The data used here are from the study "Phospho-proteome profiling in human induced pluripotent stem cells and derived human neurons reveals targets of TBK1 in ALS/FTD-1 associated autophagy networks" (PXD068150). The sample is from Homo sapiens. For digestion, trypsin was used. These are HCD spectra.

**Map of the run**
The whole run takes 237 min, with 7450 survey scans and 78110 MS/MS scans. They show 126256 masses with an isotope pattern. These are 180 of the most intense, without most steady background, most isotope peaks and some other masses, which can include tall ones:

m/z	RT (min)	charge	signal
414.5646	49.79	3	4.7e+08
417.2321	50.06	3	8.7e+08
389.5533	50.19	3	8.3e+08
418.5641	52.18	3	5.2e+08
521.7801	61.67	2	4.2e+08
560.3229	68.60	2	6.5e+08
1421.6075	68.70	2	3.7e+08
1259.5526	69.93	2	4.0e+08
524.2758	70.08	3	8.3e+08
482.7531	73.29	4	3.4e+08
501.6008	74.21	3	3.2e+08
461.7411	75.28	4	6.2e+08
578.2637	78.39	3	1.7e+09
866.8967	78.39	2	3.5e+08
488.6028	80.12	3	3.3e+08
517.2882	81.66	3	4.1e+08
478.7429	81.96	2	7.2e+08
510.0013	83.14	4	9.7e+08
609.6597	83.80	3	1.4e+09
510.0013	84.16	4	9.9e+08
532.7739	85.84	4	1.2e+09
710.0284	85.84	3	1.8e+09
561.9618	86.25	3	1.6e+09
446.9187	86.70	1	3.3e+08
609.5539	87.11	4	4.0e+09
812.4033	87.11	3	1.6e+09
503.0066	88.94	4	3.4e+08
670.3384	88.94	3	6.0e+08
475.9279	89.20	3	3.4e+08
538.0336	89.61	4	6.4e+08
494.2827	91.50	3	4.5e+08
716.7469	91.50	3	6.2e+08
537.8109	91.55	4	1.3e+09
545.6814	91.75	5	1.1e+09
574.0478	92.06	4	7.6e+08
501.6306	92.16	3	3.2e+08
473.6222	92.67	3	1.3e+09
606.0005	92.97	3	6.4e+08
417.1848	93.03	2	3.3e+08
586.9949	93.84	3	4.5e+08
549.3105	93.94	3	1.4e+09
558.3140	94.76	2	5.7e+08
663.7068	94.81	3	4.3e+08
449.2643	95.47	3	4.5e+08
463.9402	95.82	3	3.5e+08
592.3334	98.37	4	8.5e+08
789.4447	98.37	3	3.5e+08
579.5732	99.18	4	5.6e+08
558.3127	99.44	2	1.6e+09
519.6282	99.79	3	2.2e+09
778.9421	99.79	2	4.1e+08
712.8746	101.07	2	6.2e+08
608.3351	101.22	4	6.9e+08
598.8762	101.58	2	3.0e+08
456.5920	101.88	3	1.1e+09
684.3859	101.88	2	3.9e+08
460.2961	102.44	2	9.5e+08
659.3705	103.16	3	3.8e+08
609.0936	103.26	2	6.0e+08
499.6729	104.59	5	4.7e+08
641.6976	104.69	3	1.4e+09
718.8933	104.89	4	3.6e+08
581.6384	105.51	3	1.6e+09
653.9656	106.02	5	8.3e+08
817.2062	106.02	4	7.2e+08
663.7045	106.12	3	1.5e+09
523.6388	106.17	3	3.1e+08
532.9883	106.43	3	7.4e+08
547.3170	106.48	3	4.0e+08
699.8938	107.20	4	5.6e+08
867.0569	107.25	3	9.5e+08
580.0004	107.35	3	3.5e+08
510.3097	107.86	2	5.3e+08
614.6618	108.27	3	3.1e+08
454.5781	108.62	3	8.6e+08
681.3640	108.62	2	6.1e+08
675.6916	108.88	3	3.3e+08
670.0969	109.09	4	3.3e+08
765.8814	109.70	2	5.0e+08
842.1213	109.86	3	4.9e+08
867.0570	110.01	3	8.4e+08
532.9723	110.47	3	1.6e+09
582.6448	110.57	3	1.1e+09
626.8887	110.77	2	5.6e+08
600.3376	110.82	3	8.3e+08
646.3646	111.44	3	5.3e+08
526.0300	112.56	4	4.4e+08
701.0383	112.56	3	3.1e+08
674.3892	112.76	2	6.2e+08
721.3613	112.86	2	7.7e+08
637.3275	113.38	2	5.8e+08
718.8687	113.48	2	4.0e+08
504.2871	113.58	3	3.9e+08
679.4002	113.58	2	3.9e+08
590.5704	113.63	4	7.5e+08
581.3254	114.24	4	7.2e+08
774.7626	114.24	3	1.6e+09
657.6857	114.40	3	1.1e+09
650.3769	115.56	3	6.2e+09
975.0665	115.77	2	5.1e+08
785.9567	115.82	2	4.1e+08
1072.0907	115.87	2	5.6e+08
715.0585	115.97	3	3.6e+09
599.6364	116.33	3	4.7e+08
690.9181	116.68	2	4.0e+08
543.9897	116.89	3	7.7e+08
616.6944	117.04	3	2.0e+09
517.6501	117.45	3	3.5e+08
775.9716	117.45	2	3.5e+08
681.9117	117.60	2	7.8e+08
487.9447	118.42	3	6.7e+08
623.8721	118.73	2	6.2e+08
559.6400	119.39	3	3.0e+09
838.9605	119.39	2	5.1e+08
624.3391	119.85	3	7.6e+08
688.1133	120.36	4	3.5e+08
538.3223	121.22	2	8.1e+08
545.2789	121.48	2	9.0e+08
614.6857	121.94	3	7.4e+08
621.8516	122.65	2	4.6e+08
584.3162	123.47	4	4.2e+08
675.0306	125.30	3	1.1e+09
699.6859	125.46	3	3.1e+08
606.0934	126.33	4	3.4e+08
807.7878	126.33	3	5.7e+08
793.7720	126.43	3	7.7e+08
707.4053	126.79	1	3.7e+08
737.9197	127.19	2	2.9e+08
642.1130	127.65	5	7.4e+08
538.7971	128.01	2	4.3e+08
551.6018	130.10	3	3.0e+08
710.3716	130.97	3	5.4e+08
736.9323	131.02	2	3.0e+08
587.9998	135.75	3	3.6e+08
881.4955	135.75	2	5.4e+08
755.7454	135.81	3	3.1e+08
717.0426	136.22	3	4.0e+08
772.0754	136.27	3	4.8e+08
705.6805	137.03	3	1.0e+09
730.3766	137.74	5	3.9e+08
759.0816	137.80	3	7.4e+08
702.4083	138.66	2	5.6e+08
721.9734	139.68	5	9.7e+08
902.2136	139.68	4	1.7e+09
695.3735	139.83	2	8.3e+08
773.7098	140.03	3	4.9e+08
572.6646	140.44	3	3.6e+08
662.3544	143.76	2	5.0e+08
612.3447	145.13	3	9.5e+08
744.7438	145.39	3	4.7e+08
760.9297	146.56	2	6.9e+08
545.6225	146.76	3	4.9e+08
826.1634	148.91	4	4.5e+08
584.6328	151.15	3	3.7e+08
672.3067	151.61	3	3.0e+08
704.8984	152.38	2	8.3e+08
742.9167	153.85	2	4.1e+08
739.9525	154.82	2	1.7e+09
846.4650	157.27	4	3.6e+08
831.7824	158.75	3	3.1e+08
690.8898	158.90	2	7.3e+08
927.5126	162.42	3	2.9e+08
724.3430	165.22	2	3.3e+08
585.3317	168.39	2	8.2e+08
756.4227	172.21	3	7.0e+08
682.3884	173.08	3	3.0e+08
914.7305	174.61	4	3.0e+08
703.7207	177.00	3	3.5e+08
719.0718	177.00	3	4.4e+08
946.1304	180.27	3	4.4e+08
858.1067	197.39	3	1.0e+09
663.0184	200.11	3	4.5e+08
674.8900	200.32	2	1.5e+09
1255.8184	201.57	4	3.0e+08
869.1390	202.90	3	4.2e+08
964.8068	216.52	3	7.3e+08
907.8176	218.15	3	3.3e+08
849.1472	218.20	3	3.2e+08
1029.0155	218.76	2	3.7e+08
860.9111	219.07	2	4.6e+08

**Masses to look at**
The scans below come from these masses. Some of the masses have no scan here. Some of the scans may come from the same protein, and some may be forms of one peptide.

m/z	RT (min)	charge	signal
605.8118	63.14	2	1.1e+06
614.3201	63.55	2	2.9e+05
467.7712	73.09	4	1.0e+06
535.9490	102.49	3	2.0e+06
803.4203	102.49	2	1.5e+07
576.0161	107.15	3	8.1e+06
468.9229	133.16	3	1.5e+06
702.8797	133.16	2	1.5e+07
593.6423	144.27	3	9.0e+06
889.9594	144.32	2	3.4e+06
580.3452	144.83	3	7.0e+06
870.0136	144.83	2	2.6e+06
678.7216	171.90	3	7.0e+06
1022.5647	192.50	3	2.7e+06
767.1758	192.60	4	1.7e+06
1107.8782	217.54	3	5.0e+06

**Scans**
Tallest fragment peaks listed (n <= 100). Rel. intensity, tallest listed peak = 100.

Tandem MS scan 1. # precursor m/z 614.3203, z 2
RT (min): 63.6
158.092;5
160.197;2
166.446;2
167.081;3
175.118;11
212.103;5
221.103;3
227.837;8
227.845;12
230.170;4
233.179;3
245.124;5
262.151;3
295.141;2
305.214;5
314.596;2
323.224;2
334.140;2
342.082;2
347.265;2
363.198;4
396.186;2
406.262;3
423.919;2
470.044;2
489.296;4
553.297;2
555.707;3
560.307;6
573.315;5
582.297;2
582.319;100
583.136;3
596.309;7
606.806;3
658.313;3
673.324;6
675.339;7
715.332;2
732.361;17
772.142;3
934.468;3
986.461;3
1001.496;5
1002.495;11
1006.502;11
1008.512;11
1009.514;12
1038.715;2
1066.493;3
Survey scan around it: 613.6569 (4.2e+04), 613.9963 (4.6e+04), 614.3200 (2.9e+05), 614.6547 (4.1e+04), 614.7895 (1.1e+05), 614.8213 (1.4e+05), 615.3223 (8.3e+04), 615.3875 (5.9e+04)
Peptide call: [TMTpro]-TM[Oxidation]PNTTSR 80%
Source protein: Trafficking kinesin-binding protein 1 (TRAK1, Q9UPV9), if the peptide is right
Explained peaks:
158.092	y1-NH3
175.118	y1
245.124	y2-NH3
262.151	y2
305.214	intact tag
363.198	y3
406.262	b1
489.296	b2-CH4SO
553.297	b2
582.319	p-CH4SO 2+
658.313	y6-NH3
675.339	y6

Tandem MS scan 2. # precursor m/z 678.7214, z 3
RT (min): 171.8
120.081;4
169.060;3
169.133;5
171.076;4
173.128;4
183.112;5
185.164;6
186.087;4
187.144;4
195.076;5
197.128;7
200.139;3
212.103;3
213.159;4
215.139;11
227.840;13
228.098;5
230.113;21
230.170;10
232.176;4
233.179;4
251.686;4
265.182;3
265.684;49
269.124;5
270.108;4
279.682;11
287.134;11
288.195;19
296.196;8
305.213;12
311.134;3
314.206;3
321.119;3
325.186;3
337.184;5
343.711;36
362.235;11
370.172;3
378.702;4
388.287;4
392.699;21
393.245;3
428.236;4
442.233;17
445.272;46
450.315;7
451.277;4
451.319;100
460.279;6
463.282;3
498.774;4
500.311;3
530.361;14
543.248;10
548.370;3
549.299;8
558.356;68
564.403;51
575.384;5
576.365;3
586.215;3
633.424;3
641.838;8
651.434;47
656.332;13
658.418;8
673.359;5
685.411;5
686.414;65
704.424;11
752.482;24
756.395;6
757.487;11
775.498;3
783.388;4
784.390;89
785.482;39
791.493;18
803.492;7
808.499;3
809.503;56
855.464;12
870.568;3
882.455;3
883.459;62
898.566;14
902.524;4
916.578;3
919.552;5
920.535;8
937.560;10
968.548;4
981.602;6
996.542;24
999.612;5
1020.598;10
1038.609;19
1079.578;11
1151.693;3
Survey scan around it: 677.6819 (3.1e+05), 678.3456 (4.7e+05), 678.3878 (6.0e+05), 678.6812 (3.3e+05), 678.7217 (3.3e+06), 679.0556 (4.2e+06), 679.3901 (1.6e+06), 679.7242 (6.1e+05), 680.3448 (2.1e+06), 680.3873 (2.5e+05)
Peptide call: [TMTpro]-GT[Phospho]IQVITQGTSLK[TMTpro] 99%
Source protein: D-3-phosphoglycerate dehydrogenase (PHGDH, O43175)
Explained peaks:
185.164	internal-VI-CO
186.087	internal-QG
187.144	internal-IT-CO
197.128	internal-IT-H2O
212.103	internal-TQ-H2O
213.159	internal-VI
215.139	internal-IT
230.113	internal-TQ
269.124	internal-TQG-H2O
287.134	internal-TQG
296.196	internal-VIT-H2O
305.213	intact tag
314.206	internal-VIT
362.235	b1
445.272	b2-H3PO4
451.319	y1
460.279	y6-H2O 2+
543.248	b2
558.356	b3-H3PO4
564.403	y2
633.424	y3-H2O
651.434	y3
656.332	b3
686.414	b4-H3PO4
752.482	y4
756.395	a4
784.390	b4
785.482	b5-H3PO4
791.493	y5-H2O
809.503	y5
855.464	a5
883.459	b5
898.566	b6-H3PO4
919.552	y6-H2O
920.535	y6-NH3
937.560	y6
968.548	a6
996.542	b6
999.612	b7-H3PO4
1020.598	y7-H2O
1038.609	y7
1079.578	b7-H2O
1151.693	y8

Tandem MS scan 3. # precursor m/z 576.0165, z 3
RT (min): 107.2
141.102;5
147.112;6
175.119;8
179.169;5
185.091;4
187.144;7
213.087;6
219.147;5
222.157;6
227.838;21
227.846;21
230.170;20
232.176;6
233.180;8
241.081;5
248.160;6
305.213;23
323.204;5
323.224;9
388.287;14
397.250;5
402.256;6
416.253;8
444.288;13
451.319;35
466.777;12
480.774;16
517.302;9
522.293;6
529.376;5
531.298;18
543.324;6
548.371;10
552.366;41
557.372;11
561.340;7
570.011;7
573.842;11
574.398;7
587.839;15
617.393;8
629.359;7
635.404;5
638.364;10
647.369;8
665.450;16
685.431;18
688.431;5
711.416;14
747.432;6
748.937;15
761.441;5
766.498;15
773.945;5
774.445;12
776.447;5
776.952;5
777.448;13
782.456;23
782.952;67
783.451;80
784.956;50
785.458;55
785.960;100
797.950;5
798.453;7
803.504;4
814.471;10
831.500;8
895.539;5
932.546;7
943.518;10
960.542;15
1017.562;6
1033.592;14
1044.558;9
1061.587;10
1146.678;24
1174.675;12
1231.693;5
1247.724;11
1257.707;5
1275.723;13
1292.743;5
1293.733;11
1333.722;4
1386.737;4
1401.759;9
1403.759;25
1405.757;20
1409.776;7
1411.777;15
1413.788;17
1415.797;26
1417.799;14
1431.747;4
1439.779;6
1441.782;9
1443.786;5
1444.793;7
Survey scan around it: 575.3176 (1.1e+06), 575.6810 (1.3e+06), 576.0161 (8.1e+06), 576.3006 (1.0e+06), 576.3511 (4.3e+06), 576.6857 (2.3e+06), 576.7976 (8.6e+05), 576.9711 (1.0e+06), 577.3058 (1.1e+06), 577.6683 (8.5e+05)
Peptide call: [TMTpro]-RLQEETLTK[TMTpro] 99%
Source protein: KH domain-containing, RNA-binding, signal transduction-associated protein 3 (KHDRBS3, O75525)
Explained peaks:
305.213	intact tag
416.253	b4 2+
451.319	y1
480.774	b5 2+
522.293	b6-H2O 2+
531.298	b6 2+
552.366	y2
557.372	b2-NH3
570.011	p-H2O 3+
574.398	b2
587.839	b7 2+
629.359	b8-H2O 2+
638.364	b8 2+
665.450	y3
685.431	b3-NH3
766.498	y4
803.504	a4
814.471	b4-NH3
831.500	b4
895.539	y5
932.546	a5
943.518	b5-NH3
960.542	b5
1033.592	a6
1044.558	b6-NH3
1061.587	b6
1146.678	a7
1174.675	b7
1247.724	y8-H2O
1257.707	b8-H2O
1275.723	b8

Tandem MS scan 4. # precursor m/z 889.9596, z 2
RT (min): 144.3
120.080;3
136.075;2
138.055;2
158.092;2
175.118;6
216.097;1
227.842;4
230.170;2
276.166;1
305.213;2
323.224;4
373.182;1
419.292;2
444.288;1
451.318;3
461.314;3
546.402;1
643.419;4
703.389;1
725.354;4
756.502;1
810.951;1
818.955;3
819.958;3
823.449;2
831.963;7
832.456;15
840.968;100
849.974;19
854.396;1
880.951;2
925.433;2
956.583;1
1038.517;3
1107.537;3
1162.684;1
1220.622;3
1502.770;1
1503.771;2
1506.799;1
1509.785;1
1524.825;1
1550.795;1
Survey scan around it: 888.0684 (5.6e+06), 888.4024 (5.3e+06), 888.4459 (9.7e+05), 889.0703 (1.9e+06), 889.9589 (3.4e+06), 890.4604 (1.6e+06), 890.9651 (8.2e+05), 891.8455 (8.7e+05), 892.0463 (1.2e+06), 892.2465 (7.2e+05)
Peptide call: [TMTpro]-RLS[Phospho]LAESFTNTR 99%
Source protein: Trafficking kinesin-binding protein 1 (TRAK1, Q9UPV9)
Explained peaks:
120.080	imm(F)
158.092	y1-NH3
175.118	y1
216.097	internal-TN
276.166	y2
305.213	intact tag
373.182	y3-NH3
461.314	b1
546.402	a2
643.419	b3-H3PO4
703.389	b10-H3PO4 2+
725.354	y6
756.502	b4-H3PO4
840.968	p-H3PO4 2+
854.396	y7
880.951	p-H2O 2+
925.433	y8
956.583	b6-H3PO4
1038.517	y9
1107.537	y10-H3PO4
1220.622	y11-H3PO4

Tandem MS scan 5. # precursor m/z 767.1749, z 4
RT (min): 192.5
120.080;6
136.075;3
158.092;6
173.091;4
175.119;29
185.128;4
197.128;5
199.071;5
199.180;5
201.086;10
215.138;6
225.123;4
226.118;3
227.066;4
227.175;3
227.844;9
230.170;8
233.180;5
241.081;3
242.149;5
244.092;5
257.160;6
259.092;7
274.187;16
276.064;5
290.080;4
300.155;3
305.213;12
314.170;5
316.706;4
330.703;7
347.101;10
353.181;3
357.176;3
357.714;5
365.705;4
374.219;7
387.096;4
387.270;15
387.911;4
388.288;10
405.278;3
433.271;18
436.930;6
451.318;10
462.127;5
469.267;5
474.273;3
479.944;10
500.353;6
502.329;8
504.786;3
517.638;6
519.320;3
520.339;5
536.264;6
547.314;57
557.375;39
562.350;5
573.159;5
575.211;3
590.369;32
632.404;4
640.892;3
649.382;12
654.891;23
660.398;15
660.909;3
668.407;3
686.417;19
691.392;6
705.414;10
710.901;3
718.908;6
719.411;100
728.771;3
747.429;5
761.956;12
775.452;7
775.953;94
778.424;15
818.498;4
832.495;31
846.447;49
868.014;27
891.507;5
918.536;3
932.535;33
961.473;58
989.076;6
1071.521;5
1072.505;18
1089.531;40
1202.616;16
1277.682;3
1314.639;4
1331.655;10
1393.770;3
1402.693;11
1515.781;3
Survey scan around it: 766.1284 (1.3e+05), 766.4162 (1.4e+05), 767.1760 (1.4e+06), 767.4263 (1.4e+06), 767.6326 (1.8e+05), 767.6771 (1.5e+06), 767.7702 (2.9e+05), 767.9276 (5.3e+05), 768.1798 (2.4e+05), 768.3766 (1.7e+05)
Peptide call: [TMTpro]-QNLSK[TMTpro]EELIAELQDC[Carbamidomethyl]EGLIVR 99%
Source protein: D-3-phosphoglycerate dehydrogenase (PHGDH, O43175)
Explained peaks:
158.092	y1-NH3
173.091	internal-AE-CO
175.119	y1
185.128	internal-IA
199.180	internal-LI-CO
201.086	internal-AE
227.175	internal-LI
241.081	internal-EE-H2O
242.149	internal-LQ
244.092	internal-QD
257.160	y2-NH3
259.092	internal-EE
274.187	y2
276.064	internal-DC[Carbamidomethyl]
290.080	internal-C[Carbamidomethyl]E
300.155	internal-EGL
305.213	intact tag
314.170	internal-IAE
347.101	internal-C[Carbamidomethyl]EG
357.176	internal-LQD
387.270	y3
405.278	a1
433.271	b1
462.127	internal-DC[Carbamidomethyl]EG
500.353	y4
502.329	internal-SK[TMTpro]-H2O
519.320	a2
520.339	internal-SK[TMTpro]
536.264	y9-H2O 2+
547.314	b2
557.375	y5
562.350	internal-K[TMTpro]E
590.369	b5 2+
632.404	a3
649.382	internal-SK[TMTpro]E
654.891	b6 2+
660.398	b3
668.407	y6-H2O
686.417	y6
691.392	internal-K[TMTpro]EE
710.901	b7-NH3 2+
719.411	b7 2+
747.429	b4
775.953	b8 2+
778.424	internal-SK[TMTpro]EE
832.495	b9 2+
846.447	y7
868.014	b10 2+
932.535	b11 2+
961.473	y8
989.076	b12 2+
1071.521	y9-H2O
1072.505	y9-NH3
1089.531	y9
1202.616	y10
1314.639	y11-NH3
1331.655	y11
1402.693	y12
1515.781	y13

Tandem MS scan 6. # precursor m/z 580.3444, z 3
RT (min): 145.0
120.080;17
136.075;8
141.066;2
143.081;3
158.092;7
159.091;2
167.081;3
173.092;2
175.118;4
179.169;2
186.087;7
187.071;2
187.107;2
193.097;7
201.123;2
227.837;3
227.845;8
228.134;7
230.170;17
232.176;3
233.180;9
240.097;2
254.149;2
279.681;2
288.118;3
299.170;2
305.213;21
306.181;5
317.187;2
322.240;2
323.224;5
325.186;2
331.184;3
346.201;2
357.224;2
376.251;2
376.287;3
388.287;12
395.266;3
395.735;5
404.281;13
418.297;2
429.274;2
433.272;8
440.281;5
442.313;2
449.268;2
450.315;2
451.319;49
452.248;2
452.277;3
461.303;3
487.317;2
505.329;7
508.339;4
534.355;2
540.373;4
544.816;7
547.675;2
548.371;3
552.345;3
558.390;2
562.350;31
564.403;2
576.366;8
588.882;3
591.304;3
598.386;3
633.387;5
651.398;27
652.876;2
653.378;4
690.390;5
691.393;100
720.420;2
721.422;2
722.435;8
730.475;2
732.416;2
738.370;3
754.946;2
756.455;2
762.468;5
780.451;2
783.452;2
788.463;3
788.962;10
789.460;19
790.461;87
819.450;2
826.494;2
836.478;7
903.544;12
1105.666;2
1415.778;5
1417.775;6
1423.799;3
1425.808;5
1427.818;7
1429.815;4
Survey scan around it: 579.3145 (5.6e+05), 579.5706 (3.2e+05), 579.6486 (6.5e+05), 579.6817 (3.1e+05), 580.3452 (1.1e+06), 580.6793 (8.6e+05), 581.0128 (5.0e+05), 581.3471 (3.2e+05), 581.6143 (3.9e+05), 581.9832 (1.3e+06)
Peptide call: [TMTpro]-VTADVINAAEK[TMTpro] 99%
Source protein: D-3-phosphoglycerate dehydrogenase (PHGDH, O43175)
Explained peaks:
143.081	internal-AA
158.092	internal-NA-CO
173.092	internal-TA
186.087	internal-NA
187.071	internal-AD
228.134	internal-IN
288.118	internal-TAD
299.170	internal-INA
305.213	intact tag
376.287	a1
404.281	b1
451.319	y1
487.317	b2-H2O
505.329	b2
548.371	a3
562.350	y2-H2O
576.366	b3
633.387	y3-H2O
651.398	y3
691.393	b4
722.435	y4
762.468	a5
790.461	b5
819.450	y5-NH3
836.478	y5
903.544	b6

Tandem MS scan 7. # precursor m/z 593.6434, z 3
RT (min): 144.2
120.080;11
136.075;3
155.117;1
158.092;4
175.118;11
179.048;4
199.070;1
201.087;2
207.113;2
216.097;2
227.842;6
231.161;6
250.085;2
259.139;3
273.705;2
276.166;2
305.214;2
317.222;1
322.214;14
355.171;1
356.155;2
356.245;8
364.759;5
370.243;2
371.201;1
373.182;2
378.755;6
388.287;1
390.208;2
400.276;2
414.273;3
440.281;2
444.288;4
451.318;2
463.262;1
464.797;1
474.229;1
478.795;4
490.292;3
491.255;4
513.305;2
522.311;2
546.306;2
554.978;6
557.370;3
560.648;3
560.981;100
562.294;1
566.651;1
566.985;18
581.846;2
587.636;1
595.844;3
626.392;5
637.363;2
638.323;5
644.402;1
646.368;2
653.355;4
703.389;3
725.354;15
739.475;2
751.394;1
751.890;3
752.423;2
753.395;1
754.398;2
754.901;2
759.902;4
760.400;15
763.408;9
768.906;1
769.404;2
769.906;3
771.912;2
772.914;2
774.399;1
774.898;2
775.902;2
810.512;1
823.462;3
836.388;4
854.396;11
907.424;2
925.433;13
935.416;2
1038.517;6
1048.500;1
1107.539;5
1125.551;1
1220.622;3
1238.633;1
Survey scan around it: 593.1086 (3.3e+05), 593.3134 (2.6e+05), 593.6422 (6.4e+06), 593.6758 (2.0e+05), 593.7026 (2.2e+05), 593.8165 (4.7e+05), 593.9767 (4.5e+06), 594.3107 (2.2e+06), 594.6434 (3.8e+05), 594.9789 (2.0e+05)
Same neutral mass as scan 4, at another charge and at about the same time. Recurring here: that scan's y1, y2, y6, y7, y8 and y9.
Peptide call: [TMTpro]-RLS[Phospho]LAESFTNTR 99%
Source protein: Trafficking kinesin-binding protein 1 (TRAK1, Q9UPV9)
Explained peaks:
120.080	imm(F)
158.092	y1-NH3
175.118	y1
201.087	internal-AE
216.097	internal-TN
231.161	b1 2+
259.139	y2-NH3
276.166	y2
305.214	intact tag
322.214	b3-H3PO4 2+
371.201	b3 2+
373.182	y3-NH3
378.755	b4-H3PO4 2+
390.208	y3
414.273	b5-H3PO4 2+
463.262	b5 2+
474.229	y4-NH3
478.795	b6-H3PO4 2+
491.255	y4
522.311	b7-H3PO4 2+
557.370	b2-NH3
560.981	p-H3PO4 3+
562.294	b7-H2O 2+
587.636	p-H2O 3+
595.844	b8-H3PO4 2+
638.323	y5
646.368	b9-H3PO4 2+
703.389	b10-H3PO4 2+
725.354	y6
836.388	y7-H2O
854.396	y7
907.424	y8-H2O
925.433	y8
1038.517	y9
1107.539	y10-H3PO4
1220.622	y11-H3PO4

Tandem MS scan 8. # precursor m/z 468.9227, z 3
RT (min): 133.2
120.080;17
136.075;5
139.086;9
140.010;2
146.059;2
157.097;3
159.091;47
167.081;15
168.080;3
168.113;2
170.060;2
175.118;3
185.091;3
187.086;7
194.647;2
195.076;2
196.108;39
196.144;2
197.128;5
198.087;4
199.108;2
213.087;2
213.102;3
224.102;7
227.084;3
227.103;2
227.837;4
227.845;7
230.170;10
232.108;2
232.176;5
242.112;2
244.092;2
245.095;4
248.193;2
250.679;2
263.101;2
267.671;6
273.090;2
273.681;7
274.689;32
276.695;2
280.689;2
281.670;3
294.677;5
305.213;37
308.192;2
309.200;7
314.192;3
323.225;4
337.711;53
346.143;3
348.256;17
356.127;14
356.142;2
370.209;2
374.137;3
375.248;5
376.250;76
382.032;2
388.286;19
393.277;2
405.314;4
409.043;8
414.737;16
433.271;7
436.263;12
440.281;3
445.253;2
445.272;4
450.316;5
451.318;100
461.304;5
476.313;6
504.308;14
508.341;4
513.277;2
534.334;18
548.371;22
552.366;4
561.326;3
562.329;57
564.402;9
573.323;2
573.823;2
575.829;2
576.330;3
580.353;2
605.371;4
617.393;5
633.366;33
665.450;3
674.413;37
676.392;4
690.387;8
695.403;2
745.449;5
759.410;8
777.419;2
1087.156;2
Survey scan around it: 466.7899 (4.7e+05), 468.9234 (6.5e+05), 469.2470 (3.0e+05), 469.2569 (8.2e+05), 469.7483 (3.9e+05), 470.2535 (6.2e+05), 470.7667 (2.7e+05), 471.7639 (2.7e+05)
Peptide call: [TMTpro]-AWAGS[Phospho]PK[TMTpro] 99%
Source protein: D-3-phosphoglycerate dehydrogenase (PHGDH, O43175)
Explained peaks:
159.091	imm(W)
274.689	y2 2+
305.213	intact tag
309.200	y3-H3PO4 2+
337.711	y4-H3PO4 2+
348.256	a1
376.250	b1
436.263	p-H3PO4 3+
451.318	y1
534.334	a2
548.371	y2
562.329	b2
605.371	a3
617.393	y3-H3PO4
633.366	b3
674.413	y4-H3PO4
690.387	b4
745.449	y5-H3PO4
759.410	b5-H3PO4

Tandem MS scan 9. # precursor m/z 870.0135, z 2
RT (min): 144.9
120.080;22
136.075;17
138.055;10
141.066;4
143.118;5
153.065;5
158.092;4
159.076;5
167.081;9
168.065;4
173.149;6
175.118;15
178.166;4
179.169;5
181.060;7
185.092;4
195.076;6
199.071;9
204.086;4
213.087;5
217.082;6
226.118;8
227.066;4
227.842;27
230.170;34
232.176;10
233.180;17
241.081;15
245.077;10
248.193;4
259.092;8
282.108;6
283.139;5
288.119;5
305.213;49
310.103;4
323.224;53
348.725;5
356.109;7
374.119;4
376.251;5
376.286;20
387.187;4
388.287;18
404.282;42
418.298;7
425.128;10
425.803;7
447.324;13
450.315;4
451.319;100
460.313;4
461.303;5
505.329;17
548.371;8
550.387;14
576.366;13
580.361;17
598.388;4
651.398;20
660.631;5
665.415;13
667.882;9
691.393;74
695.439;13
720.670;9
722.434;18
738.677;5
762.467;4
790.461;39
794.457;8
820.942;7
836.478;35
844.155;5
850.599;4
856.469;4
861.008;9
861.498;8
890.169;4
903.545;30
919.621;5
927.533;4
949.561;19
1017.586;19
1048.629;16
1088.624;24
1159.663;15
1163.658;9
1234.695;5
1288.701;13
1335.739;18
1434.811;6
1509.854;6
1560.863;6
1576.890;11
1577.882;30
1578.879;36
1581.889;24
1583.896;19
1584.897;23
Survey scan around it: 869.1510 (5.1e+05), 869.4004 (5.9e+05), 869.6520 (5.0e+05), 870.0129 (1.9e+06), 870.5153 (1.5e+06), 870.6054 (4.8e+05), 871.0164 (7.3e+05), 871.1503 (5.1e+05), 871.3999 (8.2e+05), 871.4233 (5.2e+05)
Same neutral mass as scan 6, at another charge and at about the same time. Shared peaks include scan 6's b3, b4, b5, b6, y1, y3, y4 and y5.
Peptide call: [TMTpro]-VTADVINAAEK[TMTpro] 99%
Source protein: D-3-phosphoglycerate dehydrogenase (PHGDH, O43175)
Explained peaks:
288.119	internal-TAD
305.213	intact tag
376.286	a1
387.187	internal-TADV
404.282	b1
451.319	y1
505.329	b2
548.371	a3
576.366	b3
580.361	y2
651.398	y3
691.393	b4
722.434	y4
762.467	a5
790.461	b5
836.478	y5
861.008	p-H2O 2+
861.498	p-NH3 2+
903.545	b6
949.561	y6
1017.586	b7
1048.629	y7
1088.624	b8
1159.663	b9
1163.658	y8
1234.695	y9
1288.701	b10
1335.739	y10

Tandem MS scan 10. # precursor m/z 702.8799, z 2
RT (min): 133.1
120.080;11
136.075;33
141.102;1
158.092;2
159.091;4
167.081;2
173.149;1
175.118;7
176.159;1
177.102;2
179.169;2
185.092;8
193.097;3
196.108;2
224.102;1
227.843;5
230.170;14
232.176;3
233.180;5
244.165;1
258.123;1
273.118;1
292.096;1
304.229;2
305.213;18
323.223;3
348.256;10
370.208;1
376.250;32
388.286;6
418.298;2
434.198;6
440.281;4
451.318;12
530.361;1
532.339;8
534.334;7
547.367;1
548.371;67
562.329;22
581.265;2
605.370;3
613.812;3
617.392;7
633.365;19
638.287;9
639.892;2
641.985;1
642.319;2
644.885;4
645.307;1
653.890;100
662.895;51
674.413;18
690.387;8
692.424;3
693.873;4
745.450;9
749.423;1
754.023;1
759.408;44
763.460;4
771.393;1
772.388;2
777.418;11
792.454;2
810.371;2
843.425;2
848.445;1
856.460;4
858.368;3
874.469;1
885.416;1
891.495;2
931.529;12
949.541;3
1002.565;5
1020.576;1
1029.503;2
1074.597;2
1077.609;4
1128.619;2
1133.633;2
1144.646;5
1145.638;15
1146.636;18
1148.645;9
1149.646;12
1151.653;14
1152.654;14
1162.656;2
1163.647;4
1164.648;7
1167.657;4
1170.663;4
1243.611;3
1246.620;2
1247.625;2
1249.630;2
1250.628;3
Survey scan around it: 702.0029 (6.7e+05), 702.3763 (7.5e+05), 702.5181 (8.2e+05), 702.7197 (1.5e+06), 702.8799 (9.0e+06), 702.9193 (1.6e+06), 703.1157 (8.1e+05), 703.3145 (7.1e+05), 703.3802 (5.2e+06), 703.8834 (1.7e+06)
The same neutral mass as scan 8, at another charge and at about the same time. Shared peaks include that scan's b1, b2, b3, b4, y1 and y2.
Peptide call: [TMTpro]-AWAGS[Phospho]PK[TMTpro] 99%
Source protein: D-3-phosphoglycerate dehydrogenase (PHGDH, O43175)
Explained peaks:
159.091	imm(W)
258.123	internal-WA
305.213	intact tag
348.256	a1
376.250	b1
451.318	y1
530.361	y2-H2O
534.334	a2
548.371	y2
562.329	b2
605.370	a3
617.392	y3-H3PO4
633.365	b3
653.890	p-H3PO4 2+
674.413	y4-H3PO4
690.387	b4
693.873	p-H2O 2+
745.450	y5-H3PO4
759.408	b5-H3PO4
772.388	y4
843.425	y5
856.460	b6-H3PO4
931.529	y6-H3PO4
1029.503	y6

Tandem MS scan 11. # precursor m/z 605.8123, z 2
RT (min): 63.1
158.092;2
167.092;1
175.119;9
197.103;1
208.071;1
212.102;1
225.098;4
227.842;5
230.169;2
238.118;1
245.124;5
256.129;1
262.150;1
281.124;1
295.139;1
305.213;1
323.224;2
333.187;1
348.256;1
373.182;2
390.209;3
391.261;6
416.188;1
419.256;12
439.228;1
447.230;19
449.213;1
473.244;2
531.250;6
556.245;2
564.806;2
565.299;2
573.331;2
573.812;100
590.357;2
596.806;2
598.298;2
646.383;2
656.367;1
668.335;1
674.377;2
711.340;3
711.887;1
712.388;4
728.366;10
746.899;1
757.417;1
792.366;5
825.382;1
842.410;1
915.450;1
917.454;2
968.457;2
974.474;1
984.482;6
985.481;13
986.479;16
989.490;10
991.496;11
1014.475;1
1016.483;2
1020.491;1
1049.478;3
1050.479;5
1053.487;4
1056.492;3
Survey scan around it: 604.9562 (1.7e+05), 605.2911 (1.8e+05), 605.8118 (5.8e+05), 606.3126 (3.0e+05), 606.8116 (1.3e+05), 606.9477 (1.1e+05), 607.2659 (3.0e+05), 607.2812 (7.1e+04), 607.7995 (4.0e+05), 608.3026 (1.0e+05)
Peptide call: [TMTpro]-NPGTM[Oxidation]GASR 99%
Source protein: Isoform p26 of Oxidized purine nucleoside triphosphate hydrolase (NUDT1, P36639-1) (or a close relative)
Explained peaks:
158.092	y1-NH3
175.119	y1
245.124	y2-NH3
262.150	y2
305.213	intact tag
333.187	y3
373.182	y4-NH3
390.209	y4
391.261	a1
419.256	b1
473.244	y5-CH4SO
573.331	b3
573.812	p-CH4SO 2+
596.806	p-H2O 2+
646.383	a4
656.367	b4-H2O
674.377	b4
728.366	y8-CH4SO
757.417	b5-CH4SO
792.366	y8

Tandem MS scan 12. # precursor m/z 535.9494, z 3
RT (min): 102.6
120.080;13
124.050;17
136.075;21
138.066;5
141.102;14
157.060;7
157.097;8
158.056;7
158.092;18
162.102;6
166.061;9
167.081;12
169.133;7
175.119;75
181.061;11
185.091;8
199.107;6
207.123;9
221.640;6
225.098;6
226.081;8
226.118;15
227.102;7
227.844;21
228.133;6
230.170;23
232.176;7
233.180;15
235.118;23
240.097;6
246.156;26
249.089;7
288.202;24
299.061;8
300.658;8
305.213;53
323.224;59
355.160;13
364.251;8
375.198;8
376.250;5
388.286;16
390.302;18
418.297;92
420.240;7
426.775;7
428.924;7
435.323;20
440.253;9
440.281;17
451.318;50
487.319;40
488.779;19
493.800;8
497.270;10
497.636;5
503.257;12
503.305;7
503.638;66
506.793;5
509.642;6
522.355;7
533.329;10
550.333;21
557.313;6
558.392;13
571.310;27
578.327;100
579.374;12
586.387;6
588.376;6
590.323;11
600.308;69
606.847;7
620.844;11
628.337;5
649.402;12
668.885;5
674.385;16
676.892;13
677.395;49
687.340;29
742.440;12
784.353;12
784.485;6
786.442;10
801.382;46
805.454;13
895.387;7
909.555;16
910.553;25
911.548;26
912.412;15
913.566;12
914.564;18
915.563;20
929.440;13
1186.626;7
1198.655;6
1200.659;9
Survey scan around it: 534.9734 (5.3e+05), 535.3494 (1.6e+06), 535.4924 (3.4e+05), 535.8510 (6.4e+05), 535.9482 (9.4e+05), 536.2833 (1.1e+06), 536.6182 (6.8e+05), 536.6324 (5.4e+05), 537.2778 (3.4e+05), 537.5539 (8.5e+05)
Peptide call: [TMTpro]-LC[Carbamidomethyl]VQNSPQEAR 99%
Source protein: Cleavage stimulation factor subunit 2 (CSTF2, P33240)
Explained peaks:
158.092	y1-NH3
175.119	y1
246.156	y2
300.658	y5 2+
305.213	intact tag
355.160	internal-PQE
375.198	y3
390.302	a1
418.297	b1
503.257	y4
550.333	a2
578.327	b2
600.308	y5
649.402	a3
677.395	b3
687.340	y6
784.353	y7-NH3
801.382	y7
805.454	b4
912.412	y8-NH3
929.440	y8

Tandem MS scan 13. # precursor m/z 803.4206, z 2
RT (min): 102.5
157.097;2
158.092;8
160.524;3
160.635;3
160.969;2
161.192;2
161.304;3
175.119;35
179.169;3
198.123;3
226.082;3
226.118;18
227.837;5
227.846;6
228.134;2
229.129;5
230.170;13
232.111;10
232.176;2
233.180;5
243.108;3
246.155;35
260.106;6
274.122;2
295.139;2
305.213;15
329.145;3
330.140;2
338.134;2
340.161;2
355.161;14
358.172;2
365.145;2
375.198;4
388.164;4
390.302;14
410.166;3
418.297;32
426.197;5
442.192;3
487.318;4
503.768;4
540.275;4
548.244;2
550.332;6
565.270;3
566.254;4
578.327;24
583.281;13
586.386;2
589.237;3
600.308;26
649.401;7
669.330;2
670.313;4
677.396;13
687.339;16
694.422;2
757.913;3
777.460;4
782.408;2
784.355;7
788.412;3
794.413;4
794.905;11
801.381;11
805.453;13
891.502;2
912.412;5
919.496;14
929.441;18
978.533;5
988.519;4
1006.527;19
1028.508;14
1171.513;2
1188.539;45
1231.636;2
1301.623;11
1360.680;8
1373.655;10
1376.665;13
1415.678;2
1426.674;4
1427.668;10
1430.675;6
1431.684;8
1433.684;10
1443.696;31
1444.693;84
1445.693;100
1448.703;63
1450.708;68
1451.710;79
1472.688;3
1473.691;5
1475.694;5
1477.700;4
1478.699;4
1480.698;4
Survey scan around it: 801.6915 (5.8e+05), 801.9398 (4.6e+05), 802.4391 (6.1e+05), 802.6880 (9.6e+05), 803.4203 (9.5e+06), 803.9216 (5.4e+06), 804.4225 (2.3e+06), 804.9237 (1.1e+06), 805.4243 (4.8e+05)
Same neutral mass as scan 12, at another charge and at about the same time. Shared peaks include scan 12's b4, y1, y2, y3, y5, y6, y7 and y8.
Peptide call: [TMTpro]-LC[Carbamidomethyl]VQNSPQEAR 99%
Source protein: Cleavage stimulation factor subunit 2 (CSTF2, P33240)
Explained peaks:
158.092	y1-NH3
175.119	y1
229.129	y2-NH3
246.155	y2
305.213	intact tag
329.145	internal-QEA
330.140	internal-QNS
355.161	internal-PQE
358.172	y3-NH3
375.198	y3
388.164	internal-C[Carbamidomethyl]VQ
390.302	a1
418.297	b1
426.197	internal-PQEA
442.192	internal-SPQE
550.332	a2
578.327	b2
583.281	y5-NH3
600.308	y5
649.401	a3
669.330	y6-H2O
670.313	y6-NH3
677.396	b3
687.339	y6
777.460	a4
784.355	y7-NH3
794.413	p-H2O 2+
794.905	p-NH3 2+
801.381	y7
805.453	b4
891.502	a5
912.412	y8-NH3
919.496	b5
929.441	y8
978.533	a6
988.519	b6-H2O
1006.527	b6
1028.508	y9
1171.513	y10-NH3
1188.539	y10
1231.636	b8
1360.680	b9

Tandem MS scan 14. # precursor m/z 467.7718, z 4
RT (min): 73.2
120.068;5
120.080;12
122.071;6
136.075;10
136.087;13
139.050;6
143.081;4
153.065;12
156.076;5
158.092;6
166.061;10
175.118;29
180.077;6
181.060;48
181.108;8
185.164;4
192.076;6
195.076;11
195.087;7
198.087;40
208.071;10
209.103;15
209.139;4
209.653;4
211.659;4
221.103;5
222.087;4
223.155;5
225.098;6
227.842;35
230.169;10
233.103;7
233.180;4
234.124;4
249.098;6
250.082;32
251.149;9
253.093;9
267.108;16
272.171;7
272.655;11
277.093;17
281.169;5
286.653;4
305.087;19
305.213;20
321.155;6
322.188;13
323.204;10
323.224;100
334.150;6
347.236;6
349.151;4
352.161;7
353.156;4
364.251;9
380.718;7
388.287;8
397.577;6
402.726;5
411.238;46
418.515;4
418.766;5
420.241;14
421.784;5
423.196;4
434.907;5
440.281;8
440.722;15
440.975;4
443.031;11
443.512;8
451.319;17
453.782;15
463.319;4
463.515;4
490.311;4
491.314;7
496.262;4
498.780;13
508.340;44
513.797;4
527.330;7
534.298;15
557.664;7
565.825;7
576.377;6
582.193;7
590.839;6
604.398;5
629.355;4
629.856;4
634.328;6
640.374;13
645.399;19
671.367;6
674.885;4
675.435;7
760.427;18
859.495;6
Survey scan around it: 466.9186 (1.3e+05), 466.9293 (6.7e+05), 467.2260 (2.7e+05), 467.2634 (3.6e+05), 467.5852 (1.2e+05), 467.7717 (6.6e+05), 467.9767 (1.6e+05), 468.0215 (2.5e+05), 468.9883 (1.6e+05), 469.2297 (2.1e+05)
Peptide call: not identified

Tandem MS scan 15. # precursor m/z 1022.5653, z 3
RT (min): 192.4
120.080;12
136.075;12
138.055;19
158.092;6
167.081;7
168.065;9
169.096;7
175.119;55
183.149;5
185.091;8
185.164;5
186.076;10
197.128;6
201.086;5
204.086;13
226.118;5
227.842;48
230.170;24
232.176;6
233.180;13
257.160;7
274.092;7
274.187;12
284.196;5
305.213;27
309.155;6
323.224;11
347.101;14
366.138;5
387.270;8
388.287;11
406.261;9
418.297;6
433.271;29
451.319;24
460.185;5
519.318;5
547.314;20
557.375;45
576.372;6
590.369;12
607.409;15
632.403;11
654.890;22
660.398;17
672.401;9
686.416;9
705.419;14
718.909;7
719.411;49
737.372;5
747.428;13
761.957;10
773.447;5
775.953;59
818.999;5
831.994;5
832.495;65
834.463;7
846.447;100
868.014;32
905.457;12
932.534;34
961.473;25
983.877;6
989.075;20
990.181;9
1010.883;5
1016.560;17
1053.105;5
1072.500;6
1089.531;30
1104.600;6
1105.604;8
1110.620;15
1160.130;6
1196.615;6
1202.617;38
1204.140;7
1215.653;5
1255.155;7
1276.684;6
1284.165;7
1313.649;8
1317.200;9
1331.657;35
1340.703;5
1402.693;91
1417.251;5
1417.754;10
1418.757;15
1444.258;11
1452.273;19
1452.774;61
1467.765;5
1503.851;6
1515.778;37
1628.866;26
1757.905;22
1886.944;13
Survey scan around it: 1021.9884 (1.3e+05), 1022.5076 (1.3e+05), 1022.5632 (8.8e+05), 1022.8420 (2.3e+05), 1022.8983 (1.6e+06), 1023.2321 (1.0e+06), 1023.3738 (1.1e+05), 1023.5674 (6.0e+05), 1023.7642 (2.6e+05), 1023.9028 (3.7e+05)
The same neutral mass as scan 5, at another charge and at about the same time. Shared peaks include scan 5's y6, y7, y8, y9, y10, y11, y12 and y13.
Peptide call: [TMTpro]-QNLSK[TMTpro]EELIAELQDC[Carbamidomethyl]EGLIVR 99%
Source protein: D-3-phosphoglycerate dehydrogenase (PHGDH, O43175)
Explained peaks:
158.092	y1-NH3
175.119	y1
201.086	internal-AE
257.160	y2-NH3
274.187	y2
284.196	internal-GLI
305.213	intact tag
347.101	internal-C[Carbamidomethyl]EG
387.270	y3
433.271	b1
460.185	internal-C[Carbamidomethyl]EGL
519.318	a2
547.314	b2
557.375	y5
590.369	b5 2+
632.403	a3
654.890	b6 2+
660.398	b3
686.416	y6
719.411	b7 2+
747.428	b4
775.953	b8 2+
832.495	b9 2+
846.447	y7
868.014	b10 2+
932.534	b11 2+
961.473	y8
989.075	b12 2+
1016.560	p-H2O 3+
1053.105	b13 2+
1072.500	y9-NH3
1089.531	y9
1110.620	b14 2+
1160.130	y17 2+
1202.617	y10
1255.155	b16 2+
1313.649	y11-H2O
1317.200	y20 2+
1331.657	y11
1402.693	y12
1515.778	y13
1628.866	y14
1757.905	y15
1886.944	y16

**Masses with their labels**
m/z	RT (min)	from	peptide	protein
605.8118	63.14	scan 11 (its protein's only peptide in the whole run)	[TMTpro]-NPGTM[Oxidation]GASR	NUDT1 (or a close relative) (rests on one peptide)
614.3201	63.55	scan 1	[TMTpro]-TM[Oxidation]PNTTSR (uncertain)	TRAK1, if the peptide is right
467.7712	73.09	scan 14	unlabelled	-
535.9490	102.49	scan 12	[TMTpro]-LC[Carbamidomethyl]VQNSPQEAR	CSTF2
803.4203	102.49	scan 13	[TMTpro]-LC[Carbamidomethyl]VQNSPQEAR	CSTF2
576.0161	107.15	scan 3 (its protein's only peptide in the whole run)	[TMTpro]-RLQEETLTK[TMTpro]	KHDRBS3 (rests on one peptide)
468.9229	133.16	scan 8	[TMTpro]-AWAGS[Phospho]PK[TMTpro]	PHGDH
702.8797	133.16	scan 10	[TMTpro]-AWAGS[Phospho]PK[TMTpro]	PHGDH
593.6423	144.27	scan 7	[TMTpro]-RLS[Phospho]LAESFTNTR	TRAK1
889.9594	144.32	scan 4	[TMTpro]-RLS[Phospho]LAESFTNTR	TRAK1
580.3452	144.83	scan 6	[TMTpro]-VTADVINAAEK[TMTpro]	PHGDH
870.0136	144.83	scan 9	[TMTpro]-VTADVINAAEK[TMTpro]	PHGDH
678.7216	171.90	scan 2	[TMTpro]-GT[Phospho]IQVITQGTSLK[TMTpro]	PHGDH
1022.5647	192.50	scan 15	[TMTpro]-QNLSK[TMTpro]EELIAELQDC[Carbamidomethyl]EGLIVR	PHGDH
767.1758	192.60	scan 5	[TMTpro]-QNLSK[TMTpro]EELIAELQDC[Carbamidomethyl]EGLIVR	PHGDH
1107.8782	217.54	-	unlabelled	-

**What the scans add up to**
- Scans 2, 5, 6, 8, 9, 10 and 15: 4 peptides of D-3-phosphoglycerate dehydrogenase (PHGDH, O43175). These scans cover residues 34-54, 59-69 and 345-364 of its 533 residues.